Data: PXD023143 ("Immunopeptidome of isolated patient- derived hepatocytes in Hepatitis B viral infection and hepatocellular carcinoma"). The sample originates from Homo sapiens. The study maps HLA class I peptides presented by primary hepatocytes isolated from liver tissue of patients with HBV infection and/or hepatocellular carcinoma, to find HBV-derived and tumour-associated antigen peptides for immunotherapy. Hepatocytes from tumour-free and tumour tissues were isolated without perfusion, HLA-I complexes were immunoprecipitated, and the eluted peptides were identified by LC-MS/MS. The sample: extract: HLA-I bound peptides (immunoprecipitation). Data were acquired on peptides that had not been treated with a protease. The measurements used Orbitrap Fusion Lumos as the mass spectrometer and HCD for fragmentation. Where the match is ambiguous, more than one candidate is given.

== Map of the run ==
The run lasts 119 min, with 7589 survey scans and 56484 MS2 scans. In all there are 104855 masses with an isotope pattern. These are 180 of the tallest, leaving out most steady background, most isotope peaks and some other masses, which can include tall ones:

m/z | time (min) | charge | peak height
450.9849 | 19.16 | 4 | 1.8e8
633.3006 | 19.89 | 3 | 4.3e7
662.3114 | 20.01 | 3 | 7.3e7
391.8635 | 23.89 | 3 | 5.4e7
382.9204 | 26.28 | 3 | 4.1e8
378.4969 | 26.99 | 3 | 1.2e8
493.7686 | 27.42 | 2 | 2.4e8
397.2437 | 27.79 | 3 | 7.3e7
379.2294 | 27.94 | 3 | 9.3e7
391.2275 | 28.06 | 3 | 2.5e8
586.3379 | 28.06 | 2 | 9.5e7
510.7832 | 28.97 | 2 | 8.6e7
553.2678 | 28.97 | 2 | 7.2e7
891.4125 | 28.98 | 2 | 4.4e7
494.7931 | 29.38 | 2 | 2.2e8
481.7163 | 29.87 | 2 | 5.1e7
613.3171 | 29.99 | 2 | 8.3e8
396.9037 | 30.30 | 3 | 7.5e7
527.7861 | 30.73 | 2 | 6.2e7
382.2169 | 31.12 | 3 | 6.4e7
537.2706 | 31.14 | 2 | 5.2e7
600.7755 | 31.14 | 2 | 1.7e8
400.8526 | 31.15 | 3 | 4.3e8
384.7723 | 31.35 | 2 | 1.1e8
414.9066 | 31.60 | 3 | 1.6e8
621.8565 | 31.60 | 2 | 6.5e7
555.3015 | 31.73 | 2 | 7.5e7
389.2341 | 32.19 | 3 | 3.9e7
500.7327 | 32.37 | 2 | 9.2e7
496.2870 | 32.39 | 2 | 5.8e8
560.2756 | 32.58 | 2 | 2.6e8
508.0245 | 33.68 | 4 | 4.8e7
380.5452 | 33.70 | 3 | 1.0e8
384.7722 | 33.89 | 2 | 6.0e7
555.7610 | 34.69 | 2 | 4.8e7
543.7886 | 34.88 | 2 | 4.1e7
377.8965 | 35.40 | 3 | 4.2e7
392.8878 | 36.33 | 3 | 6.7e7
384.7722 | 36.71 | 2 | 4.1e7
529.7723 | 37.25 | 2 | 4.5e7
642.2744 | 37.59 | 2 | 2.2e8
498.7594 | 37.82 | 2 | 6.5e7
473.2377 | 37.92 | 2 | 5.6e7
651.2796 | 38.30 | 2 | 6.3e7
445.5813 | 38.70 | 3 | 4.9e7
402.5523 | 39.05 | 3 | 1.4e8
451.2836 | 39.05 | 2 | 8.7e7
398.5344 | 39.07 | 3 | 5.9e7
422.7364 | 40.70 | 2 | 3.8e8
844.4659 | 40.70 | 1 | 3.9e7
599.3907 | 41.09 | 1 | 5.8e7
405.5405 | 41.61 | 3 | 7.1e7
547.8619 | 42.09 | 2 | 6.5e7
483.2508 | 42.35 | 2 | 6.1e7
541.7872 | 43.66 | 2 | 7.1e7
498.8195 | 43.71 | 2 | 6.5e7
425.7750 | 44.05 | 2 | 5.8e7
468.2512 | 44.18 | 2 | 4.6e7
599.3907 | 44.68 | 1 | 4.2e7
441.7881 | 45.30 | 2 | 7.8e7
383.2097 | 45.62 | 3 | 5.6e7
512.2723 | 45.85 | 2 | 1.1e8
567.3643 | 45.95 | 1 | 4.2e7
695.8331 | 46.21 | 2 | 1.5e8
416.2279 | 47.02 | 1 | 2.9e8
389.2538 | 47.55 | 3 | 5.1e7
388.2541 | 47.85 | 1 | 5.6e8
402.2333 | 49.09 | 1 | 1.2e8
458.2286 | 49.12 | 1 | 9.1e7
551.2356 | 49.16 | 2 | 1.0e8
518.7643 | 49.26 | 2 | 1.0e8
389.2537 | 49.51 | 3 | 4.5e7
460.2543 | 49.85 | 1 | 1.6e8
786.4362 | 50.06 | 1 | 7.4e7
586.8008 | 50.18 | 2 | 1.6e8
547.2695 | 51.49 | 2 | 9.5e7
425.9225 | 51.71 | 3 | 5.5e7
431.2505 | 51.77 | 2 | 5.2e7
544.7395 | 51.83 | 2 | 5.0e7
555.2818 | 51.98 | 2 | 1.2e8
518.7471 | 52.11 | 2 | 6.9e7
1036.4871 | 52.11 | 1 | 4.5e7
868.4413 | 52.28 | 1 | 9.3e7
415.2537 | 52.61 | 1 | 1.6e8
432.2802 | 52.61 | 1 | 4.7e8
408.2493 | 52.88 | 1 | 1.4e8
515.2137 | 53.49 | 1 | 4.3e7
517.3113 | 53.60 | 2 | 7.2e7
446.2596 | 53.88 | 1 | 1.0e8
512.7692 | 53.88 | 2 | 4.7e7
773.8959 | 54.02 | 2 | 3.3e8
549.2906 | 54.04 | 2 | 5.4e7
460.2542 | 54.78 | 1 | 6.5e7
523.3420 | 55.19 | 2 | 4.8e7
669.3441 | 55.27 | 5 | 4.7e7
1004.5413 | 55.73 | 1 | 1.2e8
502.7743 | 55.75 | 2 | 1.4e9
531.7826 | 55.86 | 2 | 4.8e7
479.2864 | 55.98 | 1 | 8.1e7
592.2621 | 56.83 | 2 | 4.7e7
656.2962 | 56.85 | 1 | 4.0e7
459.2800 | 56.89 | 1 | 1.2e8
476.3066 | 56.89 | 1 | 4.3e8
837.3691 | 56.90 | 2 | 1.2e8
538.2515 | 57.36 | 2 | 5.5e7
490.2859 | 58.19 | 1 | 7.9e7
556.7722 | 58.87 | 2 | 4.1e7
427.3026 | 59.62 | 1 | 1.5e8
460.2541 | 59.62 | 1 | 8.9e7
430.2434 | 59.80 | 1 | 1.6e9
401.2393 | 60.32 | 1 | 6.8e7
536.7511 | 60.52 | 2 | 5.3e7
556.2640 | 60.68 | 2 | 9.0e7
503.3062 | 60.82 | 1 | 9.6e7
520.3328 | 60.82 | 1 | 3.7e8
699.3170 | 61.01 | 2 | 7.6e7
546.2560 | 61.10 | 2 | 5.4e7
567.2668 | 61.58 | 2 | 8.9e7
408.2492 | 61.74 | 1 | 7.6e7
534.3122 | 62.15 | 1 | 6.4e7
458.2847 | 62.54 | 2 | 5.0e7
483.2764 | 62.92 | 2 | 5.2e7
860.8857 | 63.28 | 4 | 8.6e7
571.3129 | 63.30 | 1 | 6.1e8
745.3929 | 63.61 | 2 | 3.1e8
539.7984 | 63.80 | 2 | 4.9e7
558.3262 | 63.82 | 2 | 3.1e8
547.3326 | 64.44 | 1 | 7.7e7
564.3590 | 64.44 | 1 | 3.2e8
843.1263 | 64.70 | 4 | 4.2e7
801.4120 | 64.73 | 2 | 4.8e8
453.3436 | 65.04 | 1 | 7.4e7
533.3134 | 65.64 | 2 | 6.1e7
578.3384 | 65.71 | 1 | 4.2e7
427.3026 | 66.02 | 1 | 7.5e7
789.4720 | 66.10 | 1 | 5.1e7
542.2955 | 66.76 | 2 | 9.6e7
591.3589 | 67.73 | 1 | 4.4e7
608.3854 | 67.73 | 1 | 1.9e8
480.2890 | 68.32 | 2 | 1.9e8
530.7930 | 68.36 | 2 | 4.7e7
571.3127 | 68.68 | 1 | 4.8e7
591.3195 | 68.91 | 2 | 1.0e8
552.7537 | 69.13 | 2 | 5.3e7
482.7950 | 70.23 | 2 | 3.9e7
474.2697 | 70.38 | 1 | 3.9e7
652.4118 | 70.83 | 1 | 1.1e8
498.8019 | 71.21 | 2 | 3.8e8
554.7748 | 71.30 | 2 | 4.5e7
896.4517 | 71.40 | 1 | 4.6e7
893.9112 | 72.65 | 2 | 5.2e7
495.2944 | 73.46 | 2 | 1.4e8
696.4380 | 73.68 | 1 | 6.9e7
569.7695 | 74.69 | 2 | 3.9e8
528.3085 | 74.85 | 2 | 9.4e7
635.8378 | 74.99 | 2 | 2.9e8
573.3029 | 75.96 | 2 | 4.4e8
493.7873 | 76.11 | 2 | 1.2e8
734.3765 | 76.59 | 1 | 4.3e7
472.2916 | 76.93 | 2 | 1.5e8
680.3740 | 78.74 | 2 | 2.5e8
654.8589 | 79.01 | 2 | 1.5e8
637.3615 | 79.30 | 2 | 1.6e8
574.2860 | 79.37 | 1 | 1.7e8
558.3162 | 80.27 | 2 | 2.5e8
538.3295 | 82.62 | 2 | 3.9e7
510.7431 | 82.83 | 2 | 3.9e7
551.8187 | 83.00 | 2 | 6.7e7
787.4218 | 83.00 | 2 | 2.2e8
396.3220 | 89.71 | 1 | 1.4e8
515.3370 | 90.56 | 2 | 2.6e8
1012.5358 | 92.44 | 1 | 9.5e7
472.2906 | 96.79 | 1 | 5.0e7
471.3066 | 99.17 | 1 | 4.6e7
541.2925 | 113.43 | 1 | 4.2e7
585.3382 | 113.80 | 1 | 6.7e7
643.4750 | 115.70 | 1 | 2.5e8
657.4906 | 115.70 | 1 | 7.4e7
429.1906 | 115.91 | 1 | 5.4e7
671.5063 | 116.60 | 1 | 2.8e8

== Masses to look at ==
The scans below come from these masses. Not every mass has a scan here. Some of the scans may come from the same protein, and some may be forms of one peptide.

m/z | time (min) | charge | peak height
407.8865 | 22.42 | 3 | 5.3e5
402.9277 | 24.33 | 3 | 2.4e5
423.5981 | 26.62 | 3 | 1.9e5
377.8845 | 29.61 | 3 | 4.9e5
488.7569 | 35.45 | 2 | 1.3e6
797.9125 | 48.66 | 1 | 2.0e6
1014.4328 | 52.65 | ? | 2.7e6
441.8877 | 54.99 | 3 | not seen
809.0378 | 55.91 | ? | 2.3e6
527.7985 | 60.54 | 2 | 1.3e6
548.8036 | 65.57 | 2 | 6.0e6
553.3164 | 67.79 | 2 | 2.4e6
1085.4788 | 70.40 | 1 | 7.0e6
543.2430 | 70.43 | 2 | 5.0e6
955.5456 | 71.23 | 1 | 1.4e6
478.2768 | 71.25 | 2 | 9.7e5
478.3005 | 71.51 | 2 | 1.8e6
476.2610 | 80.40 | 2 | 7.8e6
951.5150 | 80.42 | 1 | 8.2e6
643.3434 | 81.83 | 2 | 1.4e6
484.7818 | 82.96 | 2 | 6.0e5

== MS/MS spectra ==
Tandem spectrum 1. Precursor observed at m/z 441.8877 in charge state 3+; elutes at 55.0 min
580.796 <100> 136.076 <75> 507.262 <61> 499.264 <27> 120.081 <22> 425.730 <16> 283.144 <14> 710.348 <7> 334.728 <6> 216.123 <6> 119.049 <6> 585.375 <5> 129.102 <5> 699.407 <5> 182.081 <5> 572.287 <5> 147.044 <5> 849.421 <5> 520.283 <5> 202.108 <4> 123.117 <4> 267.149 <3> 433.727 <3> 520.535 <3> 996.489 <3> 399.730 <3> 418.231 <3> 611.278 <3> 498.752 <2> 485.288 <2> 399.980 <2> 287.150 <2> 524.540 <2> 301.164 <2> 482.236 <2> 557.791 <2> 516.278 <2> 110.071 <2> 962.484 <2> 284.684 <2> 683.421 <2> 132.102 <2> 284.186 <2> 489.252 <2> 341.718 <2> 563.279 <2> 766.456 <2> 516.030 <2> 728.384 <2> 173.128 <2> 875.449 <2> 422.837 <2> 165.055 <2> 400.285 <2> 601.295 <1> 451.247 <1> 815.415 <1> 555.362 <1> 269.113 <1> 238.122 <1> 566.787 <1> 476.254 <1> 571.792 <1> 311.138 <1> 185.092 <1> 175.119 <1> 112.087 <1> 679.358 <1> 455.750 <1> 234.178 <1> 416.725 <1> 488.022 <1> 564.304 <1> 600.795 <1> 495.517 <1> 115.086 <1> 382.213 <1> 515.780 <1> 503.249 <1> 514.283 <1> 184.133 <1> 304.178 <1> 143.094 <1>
Peptide: YFFRVERGSY
Conf.: high, 99%
Assigned peaks:
m/z 112.087: immonium R-NH3
m/z 120.081: immonium F
m/z 136.076: immonium Y
m/z 182.081: y1
m/z 269.113: y2
m/z 283.144: a2
m/z 301.164: internal-RGS
m/z 304.178: internal-FR
m/z 311.138: b2
m/z 433.727: y7^2
m/z 451.247: internal-FFR
m/z 482.236: y4
m/z 498.752: y8-NH3^2
m/z 507.262: y8^2
m/z 563.279: b9-NH3^2
m/z 571.792: b9^2
m/z 572.287: y9-NH3^2
m/z 580.796: y9^2
m/z 611.278: y5
m/z 710.348: y6
m/z 849.421: y7-NH3
m/z 996.489: y8-NH3

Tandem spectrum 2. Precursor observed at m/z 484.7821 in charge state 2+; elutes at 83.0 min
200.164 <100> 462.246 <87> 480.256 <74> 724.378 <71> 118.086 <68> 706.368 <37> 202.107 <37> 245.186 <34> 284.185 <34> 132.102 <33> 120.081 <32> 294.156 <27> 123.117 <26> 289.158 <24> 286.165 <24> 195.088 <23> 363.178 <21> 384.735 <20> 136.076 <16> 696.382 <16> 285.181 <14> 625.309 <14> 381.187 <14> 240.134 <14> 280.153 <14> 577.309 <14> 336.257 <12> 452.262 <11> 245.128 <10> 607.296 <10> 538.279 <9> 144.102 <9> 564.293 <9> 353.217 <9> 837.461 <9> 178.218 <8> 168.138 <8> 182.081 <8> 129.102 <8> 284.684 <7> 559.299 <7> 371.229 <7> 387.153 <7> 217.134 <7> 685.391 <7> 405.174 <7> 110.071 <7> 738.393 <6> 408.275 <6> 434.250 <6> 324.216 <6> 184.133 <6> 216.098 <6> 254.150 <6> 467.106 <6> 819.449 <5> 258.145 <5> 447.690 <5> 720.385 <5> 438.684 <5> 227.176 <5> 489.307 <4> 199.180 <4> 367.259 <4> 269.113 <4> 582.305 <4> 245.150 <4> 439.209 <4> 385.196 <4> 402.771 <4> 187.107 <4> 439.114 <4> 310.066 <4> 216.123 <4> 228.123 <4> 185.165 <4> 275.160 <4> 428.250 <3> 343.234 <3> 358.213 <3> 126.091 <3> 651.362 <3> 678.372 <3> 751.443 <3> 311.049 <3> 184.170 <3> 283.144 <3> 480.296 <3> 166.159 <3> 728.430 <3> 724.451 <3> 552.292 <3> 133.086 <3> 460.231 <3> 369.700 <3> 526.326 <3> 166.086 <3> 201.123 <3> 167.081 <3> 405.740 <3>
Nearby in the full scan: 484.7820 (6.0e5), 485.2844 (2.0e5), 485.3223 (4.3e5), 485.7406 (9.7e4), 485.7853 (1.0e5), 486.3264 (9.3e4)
Peptide: GHVSVPFLL
Conf.: high, 99%
Assigned peaks:
m/z 110.071: immonium H
m/z 120.081: immonium F
m/z 132.102: y1
m/z 187.107: internal-VS
m/z 195.088: b2
m/z 217.134: internal-PF-CO
m/z 227.176: y2-H2O
m/z 245.128: internal-PF
m/z 245.186: y2
m/z 280.153: b6-H2O^2
m/z 289.158: b6^2
m/z 294.156: b3
m/z 358.213: internal-PFL
m/z 363.178: b4-H2O
m/z 381.187: b4
m/z 452.262: a5
m/z 462.246: b5-H2O
m/z 480.256: b5
m/z 489.307: y4
m/z 559.299: b6-H2O
m/z 577.309: b6
m/z 696.382: a7
m/z 706.368: b7-H2O
m/z 724.378: b7
m/z 819.449: b8-H2O
m/z 837.461: b8

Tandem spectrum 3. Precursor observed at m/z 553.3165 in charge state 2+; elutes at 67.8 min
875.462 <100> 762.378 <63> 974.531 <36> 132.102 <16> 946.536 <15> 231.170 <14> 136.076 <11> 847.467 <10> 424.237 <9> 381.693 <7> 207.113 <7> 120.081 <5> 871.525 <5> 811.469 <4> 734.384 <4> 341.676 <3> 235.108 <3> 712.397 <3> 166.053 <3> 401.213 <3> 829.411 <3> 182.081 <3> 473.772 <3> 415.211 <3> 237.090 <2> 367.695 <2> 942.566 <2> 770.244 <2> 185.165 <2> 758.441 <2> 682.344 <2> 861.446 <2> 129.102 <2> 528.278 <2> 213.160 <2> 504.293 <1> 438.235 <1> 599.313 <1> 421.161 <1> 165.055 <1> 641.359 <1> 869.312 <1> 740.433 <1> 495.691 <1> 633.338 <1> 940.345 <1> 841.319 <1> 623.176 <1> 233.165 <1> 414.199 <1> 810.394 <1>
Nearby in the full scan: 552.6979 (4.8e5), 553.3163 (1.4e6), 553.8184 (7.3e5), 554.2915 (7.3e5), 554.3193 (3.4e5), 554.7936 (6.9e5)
Peptide: YAIREEIVL
Conf.: high, 99%
Assigned peaks:
m/z 132.102: y1
m/z 136.076: immonium Y
m/z 207.113: a2
m/z 213.160: y2-H2O
m/z 231.170: y2
m/z 235.108: b2
m/z 381.693: b6^2
m/z 438.235: b7^2
m/z 504.293: b4
m/z 528.278: internal-IREE
m/z 633.338: b5
m/z 734.384: a6
m/z 740.433: y6-H2O
m/z 758.441: y6
m/z 762.378: b6
m/z 847.467: a7
m/z 871.525: y7
m/z 875.462: b7
m/z 942.566: y8
m/z 946.536: a8
m/z 974.531: b8

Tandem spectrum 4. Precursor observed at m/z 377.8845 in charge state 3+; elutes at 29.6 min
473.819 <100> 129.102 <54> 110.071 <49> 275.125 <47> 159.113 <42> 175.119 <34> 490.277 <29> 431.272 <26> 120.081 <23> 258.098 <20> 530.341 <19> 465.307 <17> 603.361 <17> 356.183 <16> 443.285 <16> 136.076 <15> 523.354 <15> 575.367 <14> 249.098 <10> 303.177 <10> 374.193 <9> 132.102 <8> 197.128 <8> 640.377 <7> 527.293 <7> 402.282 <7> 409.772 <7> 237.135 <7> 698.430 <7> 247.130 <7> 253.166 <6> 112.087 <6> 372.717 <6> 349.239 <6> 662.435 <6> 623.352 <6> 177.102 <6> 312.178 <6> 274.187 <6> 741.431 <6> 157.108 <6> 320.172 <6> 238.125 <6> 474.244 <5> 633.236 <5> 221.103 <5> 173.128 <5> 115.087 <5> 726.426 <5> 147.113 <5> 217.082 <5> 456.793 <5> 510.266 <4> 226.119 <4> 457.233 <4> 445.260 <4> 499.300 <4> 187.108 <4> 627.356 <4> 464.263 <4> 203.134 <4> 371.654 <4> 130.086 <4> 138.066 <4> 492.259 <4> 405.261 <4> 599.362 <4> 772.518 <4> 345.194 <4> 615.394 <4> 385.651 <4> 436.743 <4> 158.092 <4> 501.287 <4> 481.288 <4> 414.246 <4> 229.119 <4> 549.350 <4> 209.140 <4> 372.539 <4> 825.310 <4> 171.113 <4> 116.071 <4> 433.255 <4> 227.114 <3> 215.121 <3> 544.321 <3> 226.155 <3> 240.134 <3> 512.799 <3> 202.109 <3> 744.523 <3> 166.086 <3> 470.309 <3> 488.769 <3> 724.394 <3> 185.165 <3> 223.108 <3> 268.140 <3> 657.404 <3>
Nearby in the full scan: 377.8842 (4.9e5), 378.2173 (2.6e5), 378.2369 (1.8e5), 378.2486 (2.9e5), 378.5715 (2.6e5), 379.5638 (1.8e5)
Peptide: HHVTLRQQI
Conf.: high, 99%
Assigned peaks:
m/z 110.071: immonium H
m/z 112.087: immonium R-NH3
m/z 132.102: y1
m/z 138.066: b2^2
m/z 229.119: b4-H2O^2
m/z 238.125: b4^2
m/z 247.130: a2
m/z 275.125: b2
m/z 356.183: b3-H2O
m/z 372.717: b6^2
m/z 374.193: b3
m/z 436.743: b7^2
m/z 457.233: b4-H2O
m/z 470.309: internal-VTLR
m/z 492.259: b8-NH3^2
m/z 499.300: internal-TLRQ
m/z 527.293: y4-NH3
m/z 544.321: y4
m/z 640.377: y5-NH3
m/z 657.404: y5
m/z 741.431: y6-NH3

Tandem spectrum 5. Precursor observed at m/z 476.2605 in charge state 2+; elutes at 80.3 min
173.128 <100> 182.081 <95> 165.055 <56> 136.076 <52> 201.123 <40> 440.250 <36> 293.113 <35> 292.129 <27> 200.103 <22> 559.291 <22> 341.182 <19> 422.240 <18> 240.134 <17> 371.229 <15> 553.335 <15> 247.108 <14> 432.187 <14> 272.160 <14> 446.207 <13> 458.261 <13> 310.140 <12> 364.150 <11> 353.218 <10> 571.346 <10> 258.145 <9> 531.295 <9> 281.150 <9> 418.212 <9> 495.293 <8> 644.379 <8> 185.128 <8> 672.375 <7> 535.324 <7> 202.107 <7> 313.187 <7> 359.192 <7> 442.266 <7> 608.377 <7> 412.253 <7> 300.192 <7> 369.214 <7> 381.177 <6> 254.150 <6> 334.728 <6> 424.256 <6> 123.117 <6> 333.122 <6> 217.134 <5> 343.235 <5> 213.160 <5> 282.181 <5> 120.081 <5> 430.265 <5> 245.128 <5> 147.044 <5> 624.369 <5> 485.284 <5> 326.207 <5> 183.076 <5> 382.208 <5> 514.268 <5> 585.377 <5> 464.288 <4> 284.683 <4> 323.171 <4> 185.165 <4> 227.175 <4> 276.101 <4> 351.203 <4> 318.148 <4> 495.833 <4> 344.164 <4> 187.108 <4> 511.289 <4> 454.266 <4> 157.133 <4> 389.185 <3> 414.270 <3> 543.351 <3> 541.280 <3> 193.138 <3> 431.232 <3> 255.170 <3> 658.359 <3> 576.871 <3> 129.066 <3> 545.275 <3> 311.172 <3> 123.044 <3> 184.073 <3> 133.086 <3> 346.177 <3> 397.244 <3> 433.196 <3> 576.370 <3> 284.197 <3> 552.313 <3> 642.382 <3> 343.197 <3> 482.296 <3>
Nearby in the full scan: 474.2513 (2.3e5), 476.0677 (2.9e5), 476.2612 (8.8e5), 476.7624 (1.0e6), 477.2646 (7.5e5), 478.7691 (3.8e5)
Peptide: SLASVLAQY
Conf.: high, 99%
Assigned peaks:
m/z 136.076: immonium Y
m/z 157.133: internal-LA-CO
m/z 173.128: a2
m/z 182.081: y1
m/z 185.128: internal-LA
m/z 185.165: internal-VL-CO
m/z 187.108: internal-SV
m/z 200.103: internal-AQ
m/z 201.123: b2
m/z 213.160: internal-VL
m/z 240.134: internal-ASV-H2O
m/z 254.150: b3-H2O
m/z 258.145: internal-ASV
m/z 272.160: b3
m/z 282.181: internal-SVL-H2O
m/z 284.197: internal-VLA
m/z 292.129: y2-H2O
m/z 293.113: y2-NH3
m/z 300.192: internal-SVL
m/z 310.140: y2
m/z 313.187: internal-LAQ
m/z 341.182: b4-H2O
m/z 359.192: b4
m/z 364.150: y3-NH3
m/z 371.229: internal-LASV
m/z 381.177: y3
m/z 412.253: internal-VLAQ
m/z 430.265: a5
m/z 440.250: b5-H2O
m/z 458.261: b5
m/z 543.351: a6
m/z 553.335: b6-H2O
m/z 571.346: b6
m/z 624.369: b7-H2O
m/z 642.382: b7

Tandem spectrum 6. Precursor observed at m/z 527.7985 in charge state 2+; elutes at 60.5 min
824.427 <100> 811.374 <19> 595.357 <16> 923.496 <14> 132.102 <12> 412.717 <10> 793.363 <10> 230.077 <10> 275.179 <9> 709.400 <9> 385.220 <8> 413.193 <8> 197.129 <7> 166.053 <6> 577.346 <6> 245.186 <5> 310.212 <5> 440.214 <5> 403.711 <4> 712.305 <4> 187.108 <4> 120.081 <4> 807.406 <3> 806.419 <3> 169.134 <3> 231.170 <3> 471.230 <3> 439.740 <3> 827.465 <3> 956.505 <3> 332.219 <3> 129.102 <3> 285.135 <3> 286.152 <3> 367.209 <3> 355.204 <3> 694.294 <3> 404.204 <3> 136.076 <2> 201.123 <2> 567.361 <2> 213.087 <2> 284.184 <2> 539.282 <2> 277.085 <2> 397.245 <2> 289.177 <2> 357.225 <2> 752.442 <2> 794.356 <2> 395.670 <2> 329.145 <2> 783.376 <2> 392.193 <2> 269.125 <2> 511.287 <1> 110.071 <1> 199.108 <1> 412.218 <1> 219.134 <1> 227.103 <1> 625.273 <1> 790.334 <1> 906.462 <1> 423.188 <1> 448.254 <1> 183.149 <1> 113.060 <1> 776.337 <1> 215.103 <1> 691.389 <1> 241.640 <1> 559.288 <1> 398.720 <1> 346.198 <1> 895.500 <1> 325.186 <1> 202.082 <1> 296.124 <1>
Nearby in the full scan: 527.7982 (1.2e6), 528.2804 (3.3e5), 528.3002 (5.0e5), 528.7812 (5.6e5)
Peptide: ERVPINDVL
Conf.: high, 99%
Assigned peaks:
m/z 132.102: y1
m/z 169.134: internal-VP-CO
m/z 187.108: internal-DV-CO
m/z 197.129: internal-VP
m/z 202.082: internal-ND-CO
m/z 215.103: internal-DV
m/z 230.077: internal-ND
m/z 231.170: y2
m/z 241.640: b4^2
m/z 269.125: b2-NH3
m/z 286.152: b2
m/z 289.177: b5-H2O^2
m/z 310.212: internal-VPI
m/z 325.186: internal-PIN
m/z 329.145: internal-NDV
m/z 346.198: y3
m/z 355.204: b6^2
m/z 357.225: a3
m/z 367.209: b3-H2O
m/z 385.220: b3
m/z 403.711: b7-H2O^2
m/z 404.204: b7-NH3^2
m/z 412.717: b7^2
m/z 440.214: internal-PIND
m/z 539.282: internal-PINDV
m/z 567.361: a5
m/z 577.346: b5-H2O
m/z 595.357: b5
m/z 691.389: b6-H2O
m/z 709.400: b6
m/z 806.419: b7-H2O
m/z 807.406: b7-NH3
m/z 824.427: b7
m/z 895.500: a8
m/z 906.462: b8-NH3
m/z 923.496: b8

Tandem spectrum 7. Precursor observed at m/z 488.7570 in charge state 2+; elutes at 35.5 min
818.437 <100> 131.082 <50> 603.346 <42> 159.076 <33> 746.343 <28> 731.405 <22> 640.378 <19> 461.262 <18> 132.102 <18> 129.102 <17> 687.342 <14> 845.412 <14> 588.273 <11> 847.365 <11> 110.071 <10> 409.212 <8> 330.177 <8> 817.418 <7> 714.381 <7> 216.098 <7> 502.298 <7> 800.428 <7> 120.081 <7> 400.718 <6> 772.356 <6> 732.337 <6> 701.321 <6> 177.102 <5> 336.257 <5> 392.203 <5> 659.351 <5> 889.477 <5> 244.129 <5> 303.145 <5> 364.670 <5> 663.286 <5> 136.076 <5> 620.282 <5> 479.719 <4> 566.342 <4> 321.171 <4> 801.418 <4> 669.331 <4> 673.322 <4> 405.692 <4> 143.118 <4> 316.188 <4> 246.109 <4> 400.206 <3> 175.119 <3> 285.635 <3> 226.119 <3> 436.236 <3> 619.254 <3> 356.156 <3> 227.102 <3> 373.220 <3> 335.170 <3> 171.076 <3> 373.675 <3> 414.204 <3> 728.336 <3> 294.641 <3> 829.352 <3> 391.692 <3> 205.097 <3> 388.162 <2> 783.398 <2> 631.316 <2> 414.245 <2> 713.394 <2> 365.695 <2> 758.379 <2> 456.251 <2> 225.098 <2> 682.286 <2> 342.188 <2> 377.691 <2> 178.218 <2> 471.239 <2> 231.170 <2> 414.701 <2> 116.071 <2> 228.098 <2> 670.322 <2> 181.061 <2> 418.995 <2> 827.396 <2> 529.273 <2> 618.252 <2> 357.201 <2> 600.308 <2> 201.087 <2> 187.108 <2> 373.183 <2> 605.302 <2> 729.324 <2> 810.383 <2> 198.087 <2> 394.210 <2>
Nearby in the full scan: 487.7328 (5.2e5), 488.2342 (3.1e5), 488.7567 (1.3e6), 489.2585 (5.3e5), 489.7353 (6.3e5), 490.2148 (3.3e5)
Peptide: SASQTRDVL
Conf.: high, 99%
Assigned peaks:
m/z 131.082: a2
m/z 132.102: y1
m/z 159.076: b2
m/z 198.087: internal-SQ-H2O
m/z 216.098: internal-SQ
m/z 228.098: b3-H2O
m/z 231.170: y2
m/z 246.109: b3
m/z 356.156: b4-H2O
m/z 357.201: y6-H2O^2
m/z 364.670: b7-H2O^2
m/z 373.183: internal-TRD
m/z 373.675: b7^2
m/z 400.718: y7-H2O^2
m/z 414.204: b8-H2O^2
m/z 414.701: b8-NH3^2
m/z 436.236: y8-H2O^2
m/z 502.298: y4
m/z 603.346: y5
m/z 631.316: b6
m/z 713.394: y6-H2O
m/z 714.381: y6-NH3
m/z 728.336: b7-H2O
m/z 731.405: y6
m/z 746.343: b7
m/z 800.428: y7-H2O
m/z 801.418: y7-NH3
m/z 817.418: a8
m/z 818.437: y7
m/z 827.396: b8-H2O
m/z 845.412: b8
m/z 889.477: y8

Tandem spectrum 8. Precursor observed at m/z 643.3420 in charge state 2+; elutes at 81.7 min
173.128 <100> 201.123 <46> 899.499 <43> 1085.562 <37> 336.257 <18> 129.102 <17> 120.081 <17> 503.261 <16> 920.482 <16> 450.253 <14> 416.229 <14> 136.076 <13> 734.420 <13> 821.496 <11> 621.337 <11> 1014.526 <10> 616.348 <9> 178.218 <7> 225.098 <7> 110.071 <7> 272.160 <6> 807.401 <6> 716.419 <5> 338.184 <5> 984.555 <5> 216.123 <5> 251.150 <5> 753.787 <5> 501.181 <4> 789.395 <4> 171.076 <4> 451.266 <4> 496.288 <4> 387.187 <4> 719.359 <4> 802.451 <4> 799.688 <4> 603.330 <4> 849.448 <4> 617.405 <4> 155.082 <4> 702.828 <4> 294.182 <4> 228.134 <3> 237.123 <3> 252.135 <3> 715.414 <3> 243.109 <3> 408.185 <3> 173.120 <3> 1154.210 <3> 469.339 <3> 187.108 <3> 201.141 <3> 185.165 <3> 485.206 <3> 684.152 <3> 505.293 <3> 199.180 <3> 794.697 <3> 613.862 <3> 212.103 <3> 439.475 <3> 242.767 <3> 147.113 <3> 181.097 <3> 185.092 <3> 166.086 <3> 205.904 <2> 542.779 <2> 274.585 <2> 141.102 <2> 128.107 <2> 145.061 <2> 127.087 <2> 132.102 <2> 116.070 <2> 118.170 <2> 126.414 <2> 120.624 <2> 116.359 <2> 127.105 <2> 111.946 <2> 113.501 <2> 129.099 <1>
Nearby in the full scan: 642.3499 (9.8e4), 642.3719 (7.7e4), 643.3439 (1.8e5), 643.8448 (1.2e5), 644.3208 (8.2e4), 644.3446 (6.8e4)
Peptide: TVADPSVISHLF
Conf.: high, 99%
Assigned peaks:
m/z 110.071: immonium H
m/z 120.081: immonium F
m/z 166.086: y1
m/z 173.128: a2
m/z 185.092: internal-PS
m/z 187.108: internal-SV
m/z 201.123: b2
m/z 225.098: internal-SH
m/z 251.150: internal-HL
m/z 272.160: b3
m/z 338.184: internal-ISH
m/z 387.187: b4
m/z 416.229: y3
m/z 450.253: y8^2
m/z 451.266: internal-ISHL
m/z 503.261: y4
m/z 616.348: y5
m/z 621.337: internal-PSVISH
m/z 715.414: y6
m/z 802.451: y7
m/z 899.499: y8
m/z 1014.526: y9
m/z 1085.562: y10

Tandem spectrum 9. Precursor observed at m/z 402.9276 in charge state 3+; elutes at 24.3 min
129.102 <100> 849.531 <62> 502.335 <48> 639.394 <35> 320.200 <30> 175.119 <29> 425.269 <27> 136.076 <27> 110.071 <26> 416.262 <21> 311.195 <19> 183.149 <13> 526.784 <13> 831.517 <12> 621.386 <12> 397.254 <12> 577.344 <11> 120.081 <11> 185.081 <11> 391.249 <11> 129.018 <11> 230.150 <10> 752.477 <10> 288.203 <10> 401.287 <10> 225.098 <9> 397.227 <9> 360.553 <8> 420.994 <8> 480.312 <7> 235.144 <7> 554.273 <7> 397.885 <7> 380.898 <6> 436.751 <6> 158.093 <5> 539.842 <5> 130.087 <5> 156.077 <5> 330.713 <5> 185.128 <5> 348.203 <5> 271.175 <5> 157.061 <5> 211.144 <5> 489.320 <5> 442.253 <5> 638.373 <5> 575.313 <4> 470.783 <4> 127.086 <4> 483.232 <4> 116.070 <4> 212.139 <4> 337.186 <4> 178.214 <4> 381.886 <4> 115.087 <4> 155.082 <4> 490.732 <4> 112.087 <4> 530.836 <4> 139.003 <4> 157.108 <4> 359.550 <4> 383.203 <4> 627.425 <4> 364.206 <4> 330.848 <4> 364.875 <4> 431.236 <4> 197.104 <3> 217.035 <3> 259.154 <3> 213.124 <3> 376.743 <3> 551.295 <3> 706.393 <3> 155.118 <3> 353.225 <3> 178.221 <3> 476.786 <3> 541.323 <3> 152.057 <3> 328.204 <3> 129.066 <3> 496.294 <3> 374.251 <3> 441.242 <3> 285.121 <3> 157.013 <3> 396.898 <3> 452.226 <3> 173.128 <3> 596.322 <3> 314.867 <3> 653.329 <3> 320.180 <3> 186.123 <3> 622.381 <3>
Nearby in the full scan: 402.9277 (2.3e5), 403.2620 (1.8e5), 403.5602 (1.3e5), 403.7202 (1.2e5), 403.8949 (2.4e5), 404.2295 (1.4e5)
Peptide: KTKPIHTIIR
Conf.: high, 99%
Assigned peaks:
m/z 110.071: immonium H
m/z 112.087: immonium R-NH3
m/z 157.108: y1-H2O
m/z 158.093: y1-NH3
m/z 175.119: y1
m/z 183.149: internal-PI-CO
m/z 211.144: internal-PI
m/z 212.139: b2-H2O
m/z 213.124: b2-NH3
m/z 230.150: b2
m/z 271.175: y2-NH3
m/z 288.203: y2
m/z 311.195: y5-H2O^2
m/z 320.200: y5^2
m/z 348.203: internal-PIH
m/z 353.225: b6^2
m/z 376.743: y6^2
m/z 397.254: parent-NH3^3
m/z 401.287: y3
m/z 416.262: y7-H2O^2
m/z 425.269: y7^2
m/z 480.312: y8-H2O^2
m/z 489.320: y8^2
m/z 502.335: y4
m/z 530.836: y9-H2O^2
m/z 539.842: y9^2
m/z 621.386: y5-H2O
m/z 639.394: y5
m/z 752.477: y6
m/z 831.517: y7-H2O
m/z 849.531: y7

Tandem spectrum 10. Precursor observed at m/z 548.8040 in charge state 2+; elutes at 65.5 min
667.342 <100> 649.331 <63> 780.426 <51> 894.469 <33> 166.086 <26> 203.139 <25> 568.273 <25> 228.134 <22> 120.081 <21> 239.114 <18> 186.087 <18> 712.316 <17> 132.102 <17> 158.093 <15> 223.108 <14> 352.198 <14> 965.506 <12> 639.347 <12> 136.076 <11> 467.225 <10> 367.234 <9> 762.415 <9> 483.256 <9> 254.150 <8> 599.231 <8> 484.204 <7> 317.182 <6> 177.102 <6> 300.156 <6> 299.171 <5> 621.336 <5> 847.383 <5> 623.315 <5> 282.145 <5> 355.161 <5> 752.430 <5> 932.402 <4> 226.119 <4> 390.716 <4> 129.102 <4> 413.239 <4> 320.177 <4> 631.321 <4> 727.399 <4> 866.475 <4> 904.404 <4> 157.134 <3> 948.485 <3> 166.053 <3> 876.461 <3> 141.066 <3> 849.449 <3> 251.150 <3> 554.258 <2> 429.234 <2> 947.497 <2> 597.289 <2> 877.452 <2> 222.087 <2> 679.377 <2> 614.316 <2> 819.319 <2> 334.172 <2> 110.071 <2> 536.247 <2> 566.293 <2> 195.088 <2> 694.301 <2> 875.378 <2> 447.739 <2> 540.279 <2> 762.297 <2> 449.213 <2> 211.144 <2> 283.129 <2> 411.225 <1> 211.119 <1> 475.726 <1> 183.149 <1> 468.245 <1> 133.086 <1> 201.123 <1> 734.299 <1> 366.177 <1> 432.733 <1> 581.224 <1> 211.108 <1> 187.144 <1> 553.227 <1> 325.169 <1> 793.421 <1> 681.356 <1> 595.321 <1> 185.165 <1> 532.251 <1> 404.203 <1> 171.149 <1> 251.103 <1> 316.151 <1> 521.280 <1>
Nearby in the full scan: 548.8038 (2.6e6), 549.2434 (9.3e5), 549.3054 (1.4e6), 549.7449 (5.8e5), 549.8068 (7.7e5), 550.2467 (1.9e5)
Peptide: THIDTVINAL
Conf.: high, 99%
Assigned peaks:
m/z 110.071: immonium H
m/z 132.102: y1
m/z 158.093: internal-NA-CO
m/z 186.087: internal-NA
m/z 201.123: internal-TV
m/z 203.139: y2
m/z 211.119: a2
m/z 228.134: internal-IN
m/z 239.114: b2
m/z 251.150: internal-HI
m/z 299.171: y3-H2O
m/z 300.156: y3-NH3
m/z 316.151: internal-DTV
m/z 317.182: y3
m/z 325.169: b6-H2O^2
m/z 334.172: b6^2
m/z 352.198: b3
m/z 366.177: internal-HID
m/z 390.716: b7^2
m/z 413.239: y4-NH3
m/z 429.234: internal-IDTV
m/z 447.739: b8^2
m/z 449.213: b4-H2O
m/z 467.225: b4
m/z 483.256: b9^2
m/z 540.279: a5
m/z 568.273: b5
m/z 639.347: a6
m/z 649.331: b6-H2O
m/z 667.342: b6
m/z 727.399: y7-H2O
m/z 752.430: a7
m/z 762.415: b7-H2O
m/z 780.426: b7
m/z 866.475: a8
m/z 876.461: b8-H2O
m/z 894.469: b8
m/z 947.497: b9-H2O
m/z 948.485: b9-NH3
m/z 965.506: b9
Probable second peptide in the scan: LPQEEDYGF (2+, m/z 549.24): y1 166.086, b2 211.144, y2 223.108, b4 468.245, b5 597.289, b6 712.316, b7 875.378, b8 932.402

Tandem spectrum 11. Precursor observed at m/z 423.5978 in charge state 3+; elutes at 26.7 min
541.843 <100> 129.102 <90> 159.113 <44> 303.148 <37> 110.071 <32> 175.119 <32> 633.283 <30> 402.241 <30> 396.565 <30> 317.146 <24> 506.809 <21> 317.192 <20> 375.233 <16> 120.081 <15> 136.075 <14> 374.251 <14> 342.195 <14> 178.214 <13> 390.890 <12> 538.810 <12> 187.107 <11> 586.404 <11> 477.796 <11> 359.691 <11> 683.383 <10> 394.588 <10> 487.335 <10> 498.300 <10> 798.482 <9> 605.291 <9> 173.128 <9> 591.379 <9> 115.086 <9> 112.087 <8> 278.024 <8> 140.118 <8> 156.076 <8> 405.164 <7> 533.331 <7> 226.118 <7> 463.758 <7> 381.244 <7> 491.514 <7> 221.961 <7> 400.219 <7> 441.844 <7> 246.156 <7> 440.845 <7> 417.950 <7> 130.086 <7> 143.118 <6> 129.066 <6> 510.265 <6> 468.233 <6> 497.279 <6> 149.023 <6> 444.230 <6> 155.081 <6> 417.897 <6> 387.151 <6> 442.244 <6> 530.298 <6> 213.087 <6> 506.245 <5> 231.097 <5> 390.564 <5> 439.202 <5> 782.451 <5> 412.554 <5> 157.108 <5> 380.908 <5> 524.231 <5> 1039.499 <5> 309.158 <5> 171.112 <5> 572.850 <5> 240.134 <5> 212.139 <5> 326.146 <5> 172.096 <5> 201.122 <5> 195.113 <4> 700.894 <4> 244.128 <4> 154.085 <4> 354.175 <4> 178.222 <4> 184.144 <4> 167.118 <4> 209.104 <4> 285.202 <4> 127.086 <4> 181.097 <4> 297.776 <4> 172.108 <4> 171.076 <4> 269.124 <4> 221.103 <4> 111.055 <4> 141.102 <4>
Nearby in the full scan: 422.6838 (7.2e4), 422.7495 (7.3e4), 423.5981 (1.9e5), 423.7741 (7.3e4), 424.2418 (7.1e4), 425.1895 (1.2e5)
Peptide: SVKRPDVLKAR
Conf.: high, 99%
Assigned peaks:
m/z 112.087: immonium R-NH3
m/z 157.108: y1-H2O
m/z 159.113: a2
m/z 175.119: y1
m/z 187.107: b2
m/z 246.156: y2
m/z 342.195: b6^2
m/z 374.251: y3
m/z 394.588: y10^3
m/z 477.796: y8^2
m/z 487.335: y4
m/z 497.279: internal-KRPD
m/z 533.331: y9-NH3^2
m/z 541.843: y9^2
m/z 586.404: y5
m/z 591.379: y10^2
m/z 683.383: b6
m/z 782.451: b7
m/z 798.482: y7

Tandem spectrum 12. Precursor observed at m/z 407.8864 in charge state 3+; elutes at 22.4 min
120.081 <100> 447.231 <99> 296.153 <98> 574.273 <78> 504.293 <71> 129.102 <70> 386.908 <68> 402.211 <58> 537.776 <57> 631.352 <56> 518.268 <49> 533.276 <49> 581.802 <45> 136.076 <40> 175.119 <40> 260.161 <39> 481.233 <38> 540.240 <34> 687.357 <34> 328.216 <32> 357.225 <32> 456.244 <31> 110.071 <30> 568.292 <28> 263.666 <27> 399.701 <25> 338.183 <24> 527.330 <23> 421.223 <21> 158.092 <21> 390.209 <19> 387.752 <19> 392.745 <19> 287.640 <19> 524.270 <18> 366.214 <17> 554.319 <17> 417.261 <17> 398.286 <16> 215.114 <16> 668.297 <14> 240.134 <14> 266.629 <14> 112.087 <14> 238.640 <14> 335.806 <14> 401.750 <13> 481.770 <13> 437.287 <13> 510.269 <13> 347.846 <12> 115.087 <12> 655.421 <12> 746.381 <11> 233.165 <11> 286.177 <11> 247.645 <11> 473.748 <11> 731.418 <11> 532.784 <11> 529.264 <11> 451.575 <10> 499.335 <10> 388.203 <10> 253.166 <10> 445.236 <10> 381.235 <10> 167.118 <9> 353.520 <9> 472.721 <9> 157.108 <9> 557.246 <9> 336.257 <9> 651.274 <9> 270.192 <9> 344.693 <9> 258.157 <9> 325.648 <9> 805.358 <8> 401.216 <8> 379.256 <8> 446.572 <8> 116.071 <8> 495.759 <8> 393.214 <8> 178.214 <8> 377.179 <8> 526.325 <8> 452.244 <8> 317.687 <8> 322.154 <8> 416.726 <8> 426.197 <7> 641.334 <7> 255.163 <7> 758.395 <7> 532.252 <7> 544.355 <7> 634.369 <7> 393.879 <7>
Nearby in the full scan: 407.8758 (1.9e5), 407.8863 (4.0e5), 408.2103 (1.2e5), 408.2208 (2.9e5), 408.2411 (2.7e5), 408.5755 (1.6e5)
Peptide: RYRDLAGGTGR
Conf.: high, 99%
Assigned peaks:
m/z 112.087: immonium R-NH3
m/z 136.076: immonium Y
m/z 157.108: y1-H2O
m/z 158.092: y1-NH3
m/z 175.119: y1
m/z 215.114: y2-NH3
m/z 238.640: b3^2
m/z 287.640: b4-NH3^2
m/z 296.153: b4^2
m/z 390.209: y4
m/z 402.211: parent-NH3^3
m/z 416.726: b7^2
m/z 445.236: b8^2
m/z 447.231: y5
m/z 495.759: b9^2
m/z 518.268: y6
m/z 524.270: b10^2
m/z 533.276: y10^2
m/z 574.273: b4-NH3
m/z 631.352: y7
m/z 687.357: b5-NH3
m/z 746.381: y8
m/z 758.395: b6-NH3
Probable second peptide in the scan: RLKEKFVM[Oxidation]R (3+, m/z 408.24): b2 270.192, y2 322.154, b3 398.286, y3 421.223, b4 527.330, y4 568.292, b5 655.421

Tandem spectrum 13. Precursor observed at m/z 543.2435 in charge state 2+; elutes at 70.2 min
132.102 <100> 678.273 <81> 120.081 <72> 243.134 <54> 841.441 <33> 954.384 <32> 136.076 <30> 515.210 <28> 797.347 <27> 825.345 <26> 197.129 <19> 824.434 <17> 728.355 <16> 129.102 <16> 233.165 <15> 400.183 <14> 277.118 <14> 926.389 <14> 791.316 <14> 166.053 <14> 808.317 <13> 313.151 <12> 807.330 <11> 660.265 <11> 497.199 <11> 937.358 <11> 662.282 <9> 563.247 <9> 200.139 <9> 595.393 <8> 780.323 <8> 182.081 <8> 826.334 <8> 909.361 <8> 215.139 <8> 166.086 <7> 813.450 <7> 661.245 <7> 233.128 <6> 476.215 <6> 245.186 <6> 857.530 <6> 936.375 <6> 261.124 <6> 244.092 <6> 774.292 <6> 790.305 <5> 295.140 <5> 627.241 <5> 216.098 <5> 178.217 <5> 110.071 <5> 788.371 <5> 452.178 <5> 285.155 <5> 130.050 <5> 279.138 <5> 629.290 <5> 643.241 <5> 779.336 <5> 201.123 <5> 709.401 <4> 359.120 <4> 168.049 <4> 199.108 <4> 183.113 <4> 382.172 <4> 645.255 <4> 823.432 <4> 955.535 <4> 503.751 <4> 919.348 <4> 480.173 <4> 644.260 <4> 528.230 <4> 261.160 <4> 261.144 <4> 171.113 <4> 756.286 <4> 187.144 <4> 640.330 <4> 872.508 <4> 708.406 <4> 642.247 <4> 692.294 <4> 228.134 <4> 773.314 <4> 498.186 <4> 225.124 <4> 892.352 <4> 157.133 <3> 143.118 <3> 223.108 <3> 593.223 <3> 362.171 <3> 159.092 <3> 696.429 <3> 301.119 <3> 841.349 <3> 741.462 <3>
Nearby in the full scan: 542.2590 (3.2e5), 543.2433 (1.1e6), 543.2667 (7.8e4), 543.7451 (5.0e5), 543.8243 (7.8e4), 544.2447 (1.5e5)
Peptide: YPTNSDFEL
Conf.: high, 98%
Assigned peaks:
m/z 120.081: immonium F
m/z 132.102: y1
m/z 136.076: immonium Y
m/z 171.113: internal-PT-CO
m/z 199.108: internal-PT
m/z 216.098: internal-TN
m/z 233.128: a2
m/z 243.134: y2-H2O
m/z 261.124: b2
m/z 261.144: y2
m/z 277.118: internal-FE
m/z 295.140: internal-PTN-H2O
m/z 313.151: internal-PTN
m/z 362.171: b3
m/z 400.183: internal-PTNS
m/z 476.215: b4
m/z 515.210: internal-PTNSD
m/z 563.247: b5
m/z 660.265: b6-H2O
m/z 661.245: b6-NH3
m/z 662.282: internal-PTNSDF
m/z 678.273: b6
m/z 797.347: a7
m/z 807.330: b7-H2O
m/z 808.317: b7-NH3
m/z 825.345: b7
m/z 926.389: a8
m/z 936.375: b8-H2O
m/z 937.358: b8-NH3
m/z 954.384: b8

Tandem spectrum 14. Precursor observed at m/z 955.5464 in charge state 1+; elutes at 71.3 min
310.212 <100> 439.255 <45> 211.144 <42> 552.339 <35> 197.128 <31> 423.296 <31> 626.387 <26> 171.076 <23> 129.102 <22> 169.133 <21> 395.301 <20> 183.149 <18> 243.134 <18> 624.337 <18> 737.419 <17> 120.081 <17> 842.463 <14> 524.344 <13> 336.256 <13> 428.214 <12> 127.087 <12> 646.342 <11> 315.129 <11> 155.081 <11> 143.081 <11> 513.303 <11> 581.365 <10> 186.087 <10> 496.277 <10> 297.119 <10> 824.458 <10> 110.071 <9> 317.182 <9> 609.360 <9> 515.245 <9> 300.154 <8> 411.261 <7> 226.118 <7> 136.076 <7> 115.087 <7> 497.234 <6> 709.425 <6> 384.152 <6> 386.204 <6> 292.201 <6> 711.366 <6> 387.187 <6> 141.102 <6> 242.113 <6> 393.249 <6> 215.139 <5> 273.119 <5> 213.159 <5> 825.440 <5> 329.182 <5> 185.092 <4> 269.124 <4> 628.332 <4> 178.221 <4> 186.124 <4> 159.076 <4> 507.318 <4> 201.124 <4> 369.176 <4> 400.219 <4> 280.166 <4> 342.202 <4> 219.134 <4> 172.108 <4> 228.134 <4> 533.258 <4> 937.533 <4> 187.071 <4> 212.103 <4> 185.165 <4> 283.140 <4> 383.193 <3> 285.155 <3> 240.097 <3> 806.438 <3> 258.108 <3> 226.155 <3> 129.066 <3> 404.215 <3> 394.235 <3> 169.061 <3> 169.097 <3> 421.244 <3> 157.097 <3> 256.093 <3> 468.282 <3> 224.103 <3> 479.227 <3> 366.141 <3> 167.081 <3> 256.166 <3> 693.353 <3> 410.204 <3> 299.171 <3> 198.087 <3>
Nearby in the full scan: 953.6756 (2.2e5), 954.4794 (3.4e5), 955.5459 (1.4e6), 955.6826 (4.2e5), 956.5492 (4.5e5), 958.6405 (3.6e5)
Peptide: LPVLEGQSL
Conf.: high, 99%
Assigned peaks:
m/z 183.149: a2
m/z 201.124: y2-H2O
m/z 211.144: b2
m/z 219.134: y2
m/z 273.119: internal-GQS
m/z 297.119: internal-EGQ-H2O
m/z 300.154: internal-LEG
m/z 310.212: b3
m/z 315.129: internal-EGQ
m/z 329.182: y3-H2O
m/z 342.202: internal-VLE
m/z 386.204: y4-H2O
m/z 387.187: y4-NH3
m/z 395.301: a4
m/z 404.215: y4
m/z 423.296: b4
m/z 428.214: internal-LEGQ
m/z 439.255: internal-PVLE
m/z 496.277: internal-PVLEG
m/z 515.245: y5-H2O
m/z 524.344: a5
m/z 533.258: y5
m/z 552.339: b5
m/z 581.365: a6
m/z 609.360: b6
m/z 624.337: internal-PVLEGQ
m/z 628.332: y6-H2O
m/z 646.342: y6
m/z 709.425: a7
m/z 737.419: b7
m/z 806.438: b8-H2O
m/z 824.458: b8
m/z 825.440: y8-NH3
m/z 842.463: y8
m/z 937.533: parent-H2O

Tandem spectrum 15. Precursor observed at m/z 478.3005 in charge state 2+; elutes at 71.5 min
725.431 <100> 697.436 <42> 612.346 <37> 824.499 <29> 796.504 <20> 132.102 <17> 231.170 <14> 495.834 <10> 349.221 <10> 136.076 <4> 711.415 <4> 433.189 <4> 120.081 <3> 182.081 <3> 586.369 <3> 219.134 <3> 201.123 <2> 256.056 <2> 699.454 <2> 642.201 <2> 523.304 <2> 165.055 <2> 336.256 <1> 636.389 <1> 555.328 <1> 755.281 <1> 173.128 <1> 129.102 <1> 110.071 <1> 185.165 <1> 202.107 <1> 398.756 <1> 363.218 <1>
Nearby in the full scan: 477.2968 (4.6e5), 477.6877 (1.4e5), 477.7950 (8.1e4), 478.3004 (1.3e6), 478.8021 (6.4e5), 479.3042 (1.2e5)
Peptide: LRDLGGIVL
Conf.: high, 99%
Assigned peaks:
m/z 132.102: y1
m/z 231.170: y2
m/z 363.218: b7^2
m/z 555.328: b5
m/z 612.346: b6
m/z 697.436: a7
m/z 725.431: b7
m/z 796.504: a8
m/z 824.499: b8

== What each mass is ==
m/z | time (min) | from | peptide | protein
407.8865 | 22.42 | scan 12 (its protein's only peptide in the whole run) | RYRDLAGGTGR | FCHSD1 (rests on one peptide)
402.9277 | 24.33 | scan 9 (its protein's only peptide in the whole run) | KTKPIHTIIR | MGA (rests on one peptide)
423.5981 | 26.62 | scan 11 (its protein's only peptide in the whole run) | SVKRPDVLKAR | NEDD4L (rests on one peptide)
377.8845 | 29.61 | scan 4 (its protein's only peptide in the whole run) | HHVTLRQQI | RLIM (rests on one peptide)
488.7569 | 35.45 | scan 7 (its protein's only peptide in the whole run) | SASQTRDVL | CRLF3 (rests on one peptide)
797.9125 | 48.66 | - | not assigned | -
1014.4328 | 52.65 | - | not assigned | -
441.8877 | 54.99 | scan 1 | YFFRVERGSY | SIGLEC10
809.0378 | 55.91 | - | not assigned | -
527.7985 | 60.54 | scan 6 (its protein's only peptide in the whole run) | ERVPINDVL | MRPS22 (rests on one peptide)
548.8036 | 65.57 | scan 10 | THIDTVINAL | AP2A1
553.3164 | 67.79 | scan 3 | YAIREEIVL | AP2A1
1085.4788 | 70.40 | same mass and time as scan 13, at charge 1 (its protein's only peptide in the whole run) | YPTNSDFEL | PTGR1 (rests on one peptide)
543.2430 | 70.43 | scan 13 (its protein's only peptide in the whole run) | YPTNSDFEL | PTGR1 (rests on one peptide)
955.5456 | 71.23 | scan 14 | LPVLEGQSL | SIGLEC10 (or a close relative)
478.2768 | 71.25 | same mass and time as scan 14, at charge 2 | LPVLEGQSL | SIGLEC10 (or a close relative)
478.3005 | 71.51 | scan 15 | LRDLGGIVL | ACO2
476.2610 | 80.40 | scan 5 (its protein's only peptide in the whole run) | SLASVLAQY | HMGCS1 (rests on one peptide)
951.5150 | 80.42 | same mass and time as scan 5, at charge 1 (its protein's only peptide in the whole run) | SLASVLAQY | HMGCS1 (rests on one peptide)
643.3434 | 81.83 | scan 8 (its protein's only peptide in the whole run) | TVADPSVISHLF | ACSS2 (rests on one peptide)
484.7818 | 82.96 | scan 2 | GHVSVPFLL | HSD17B11

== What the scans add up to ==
- Scans 1 and 14: 2 peptides of Sialic acid-binding Ig-like lectin 10 (SIGLEC10, Q96LC7). These scans cover residues 116-125 and 368-376 of its 697 residues. 1 of the peptides could also come from a close relative.
- Scans 3 and 10: 2 peptides of AP-2 complex subunit alpha-1 (AP2A1, O95782). These scans cover residues 368-377 and 418-426 of its 977 residues.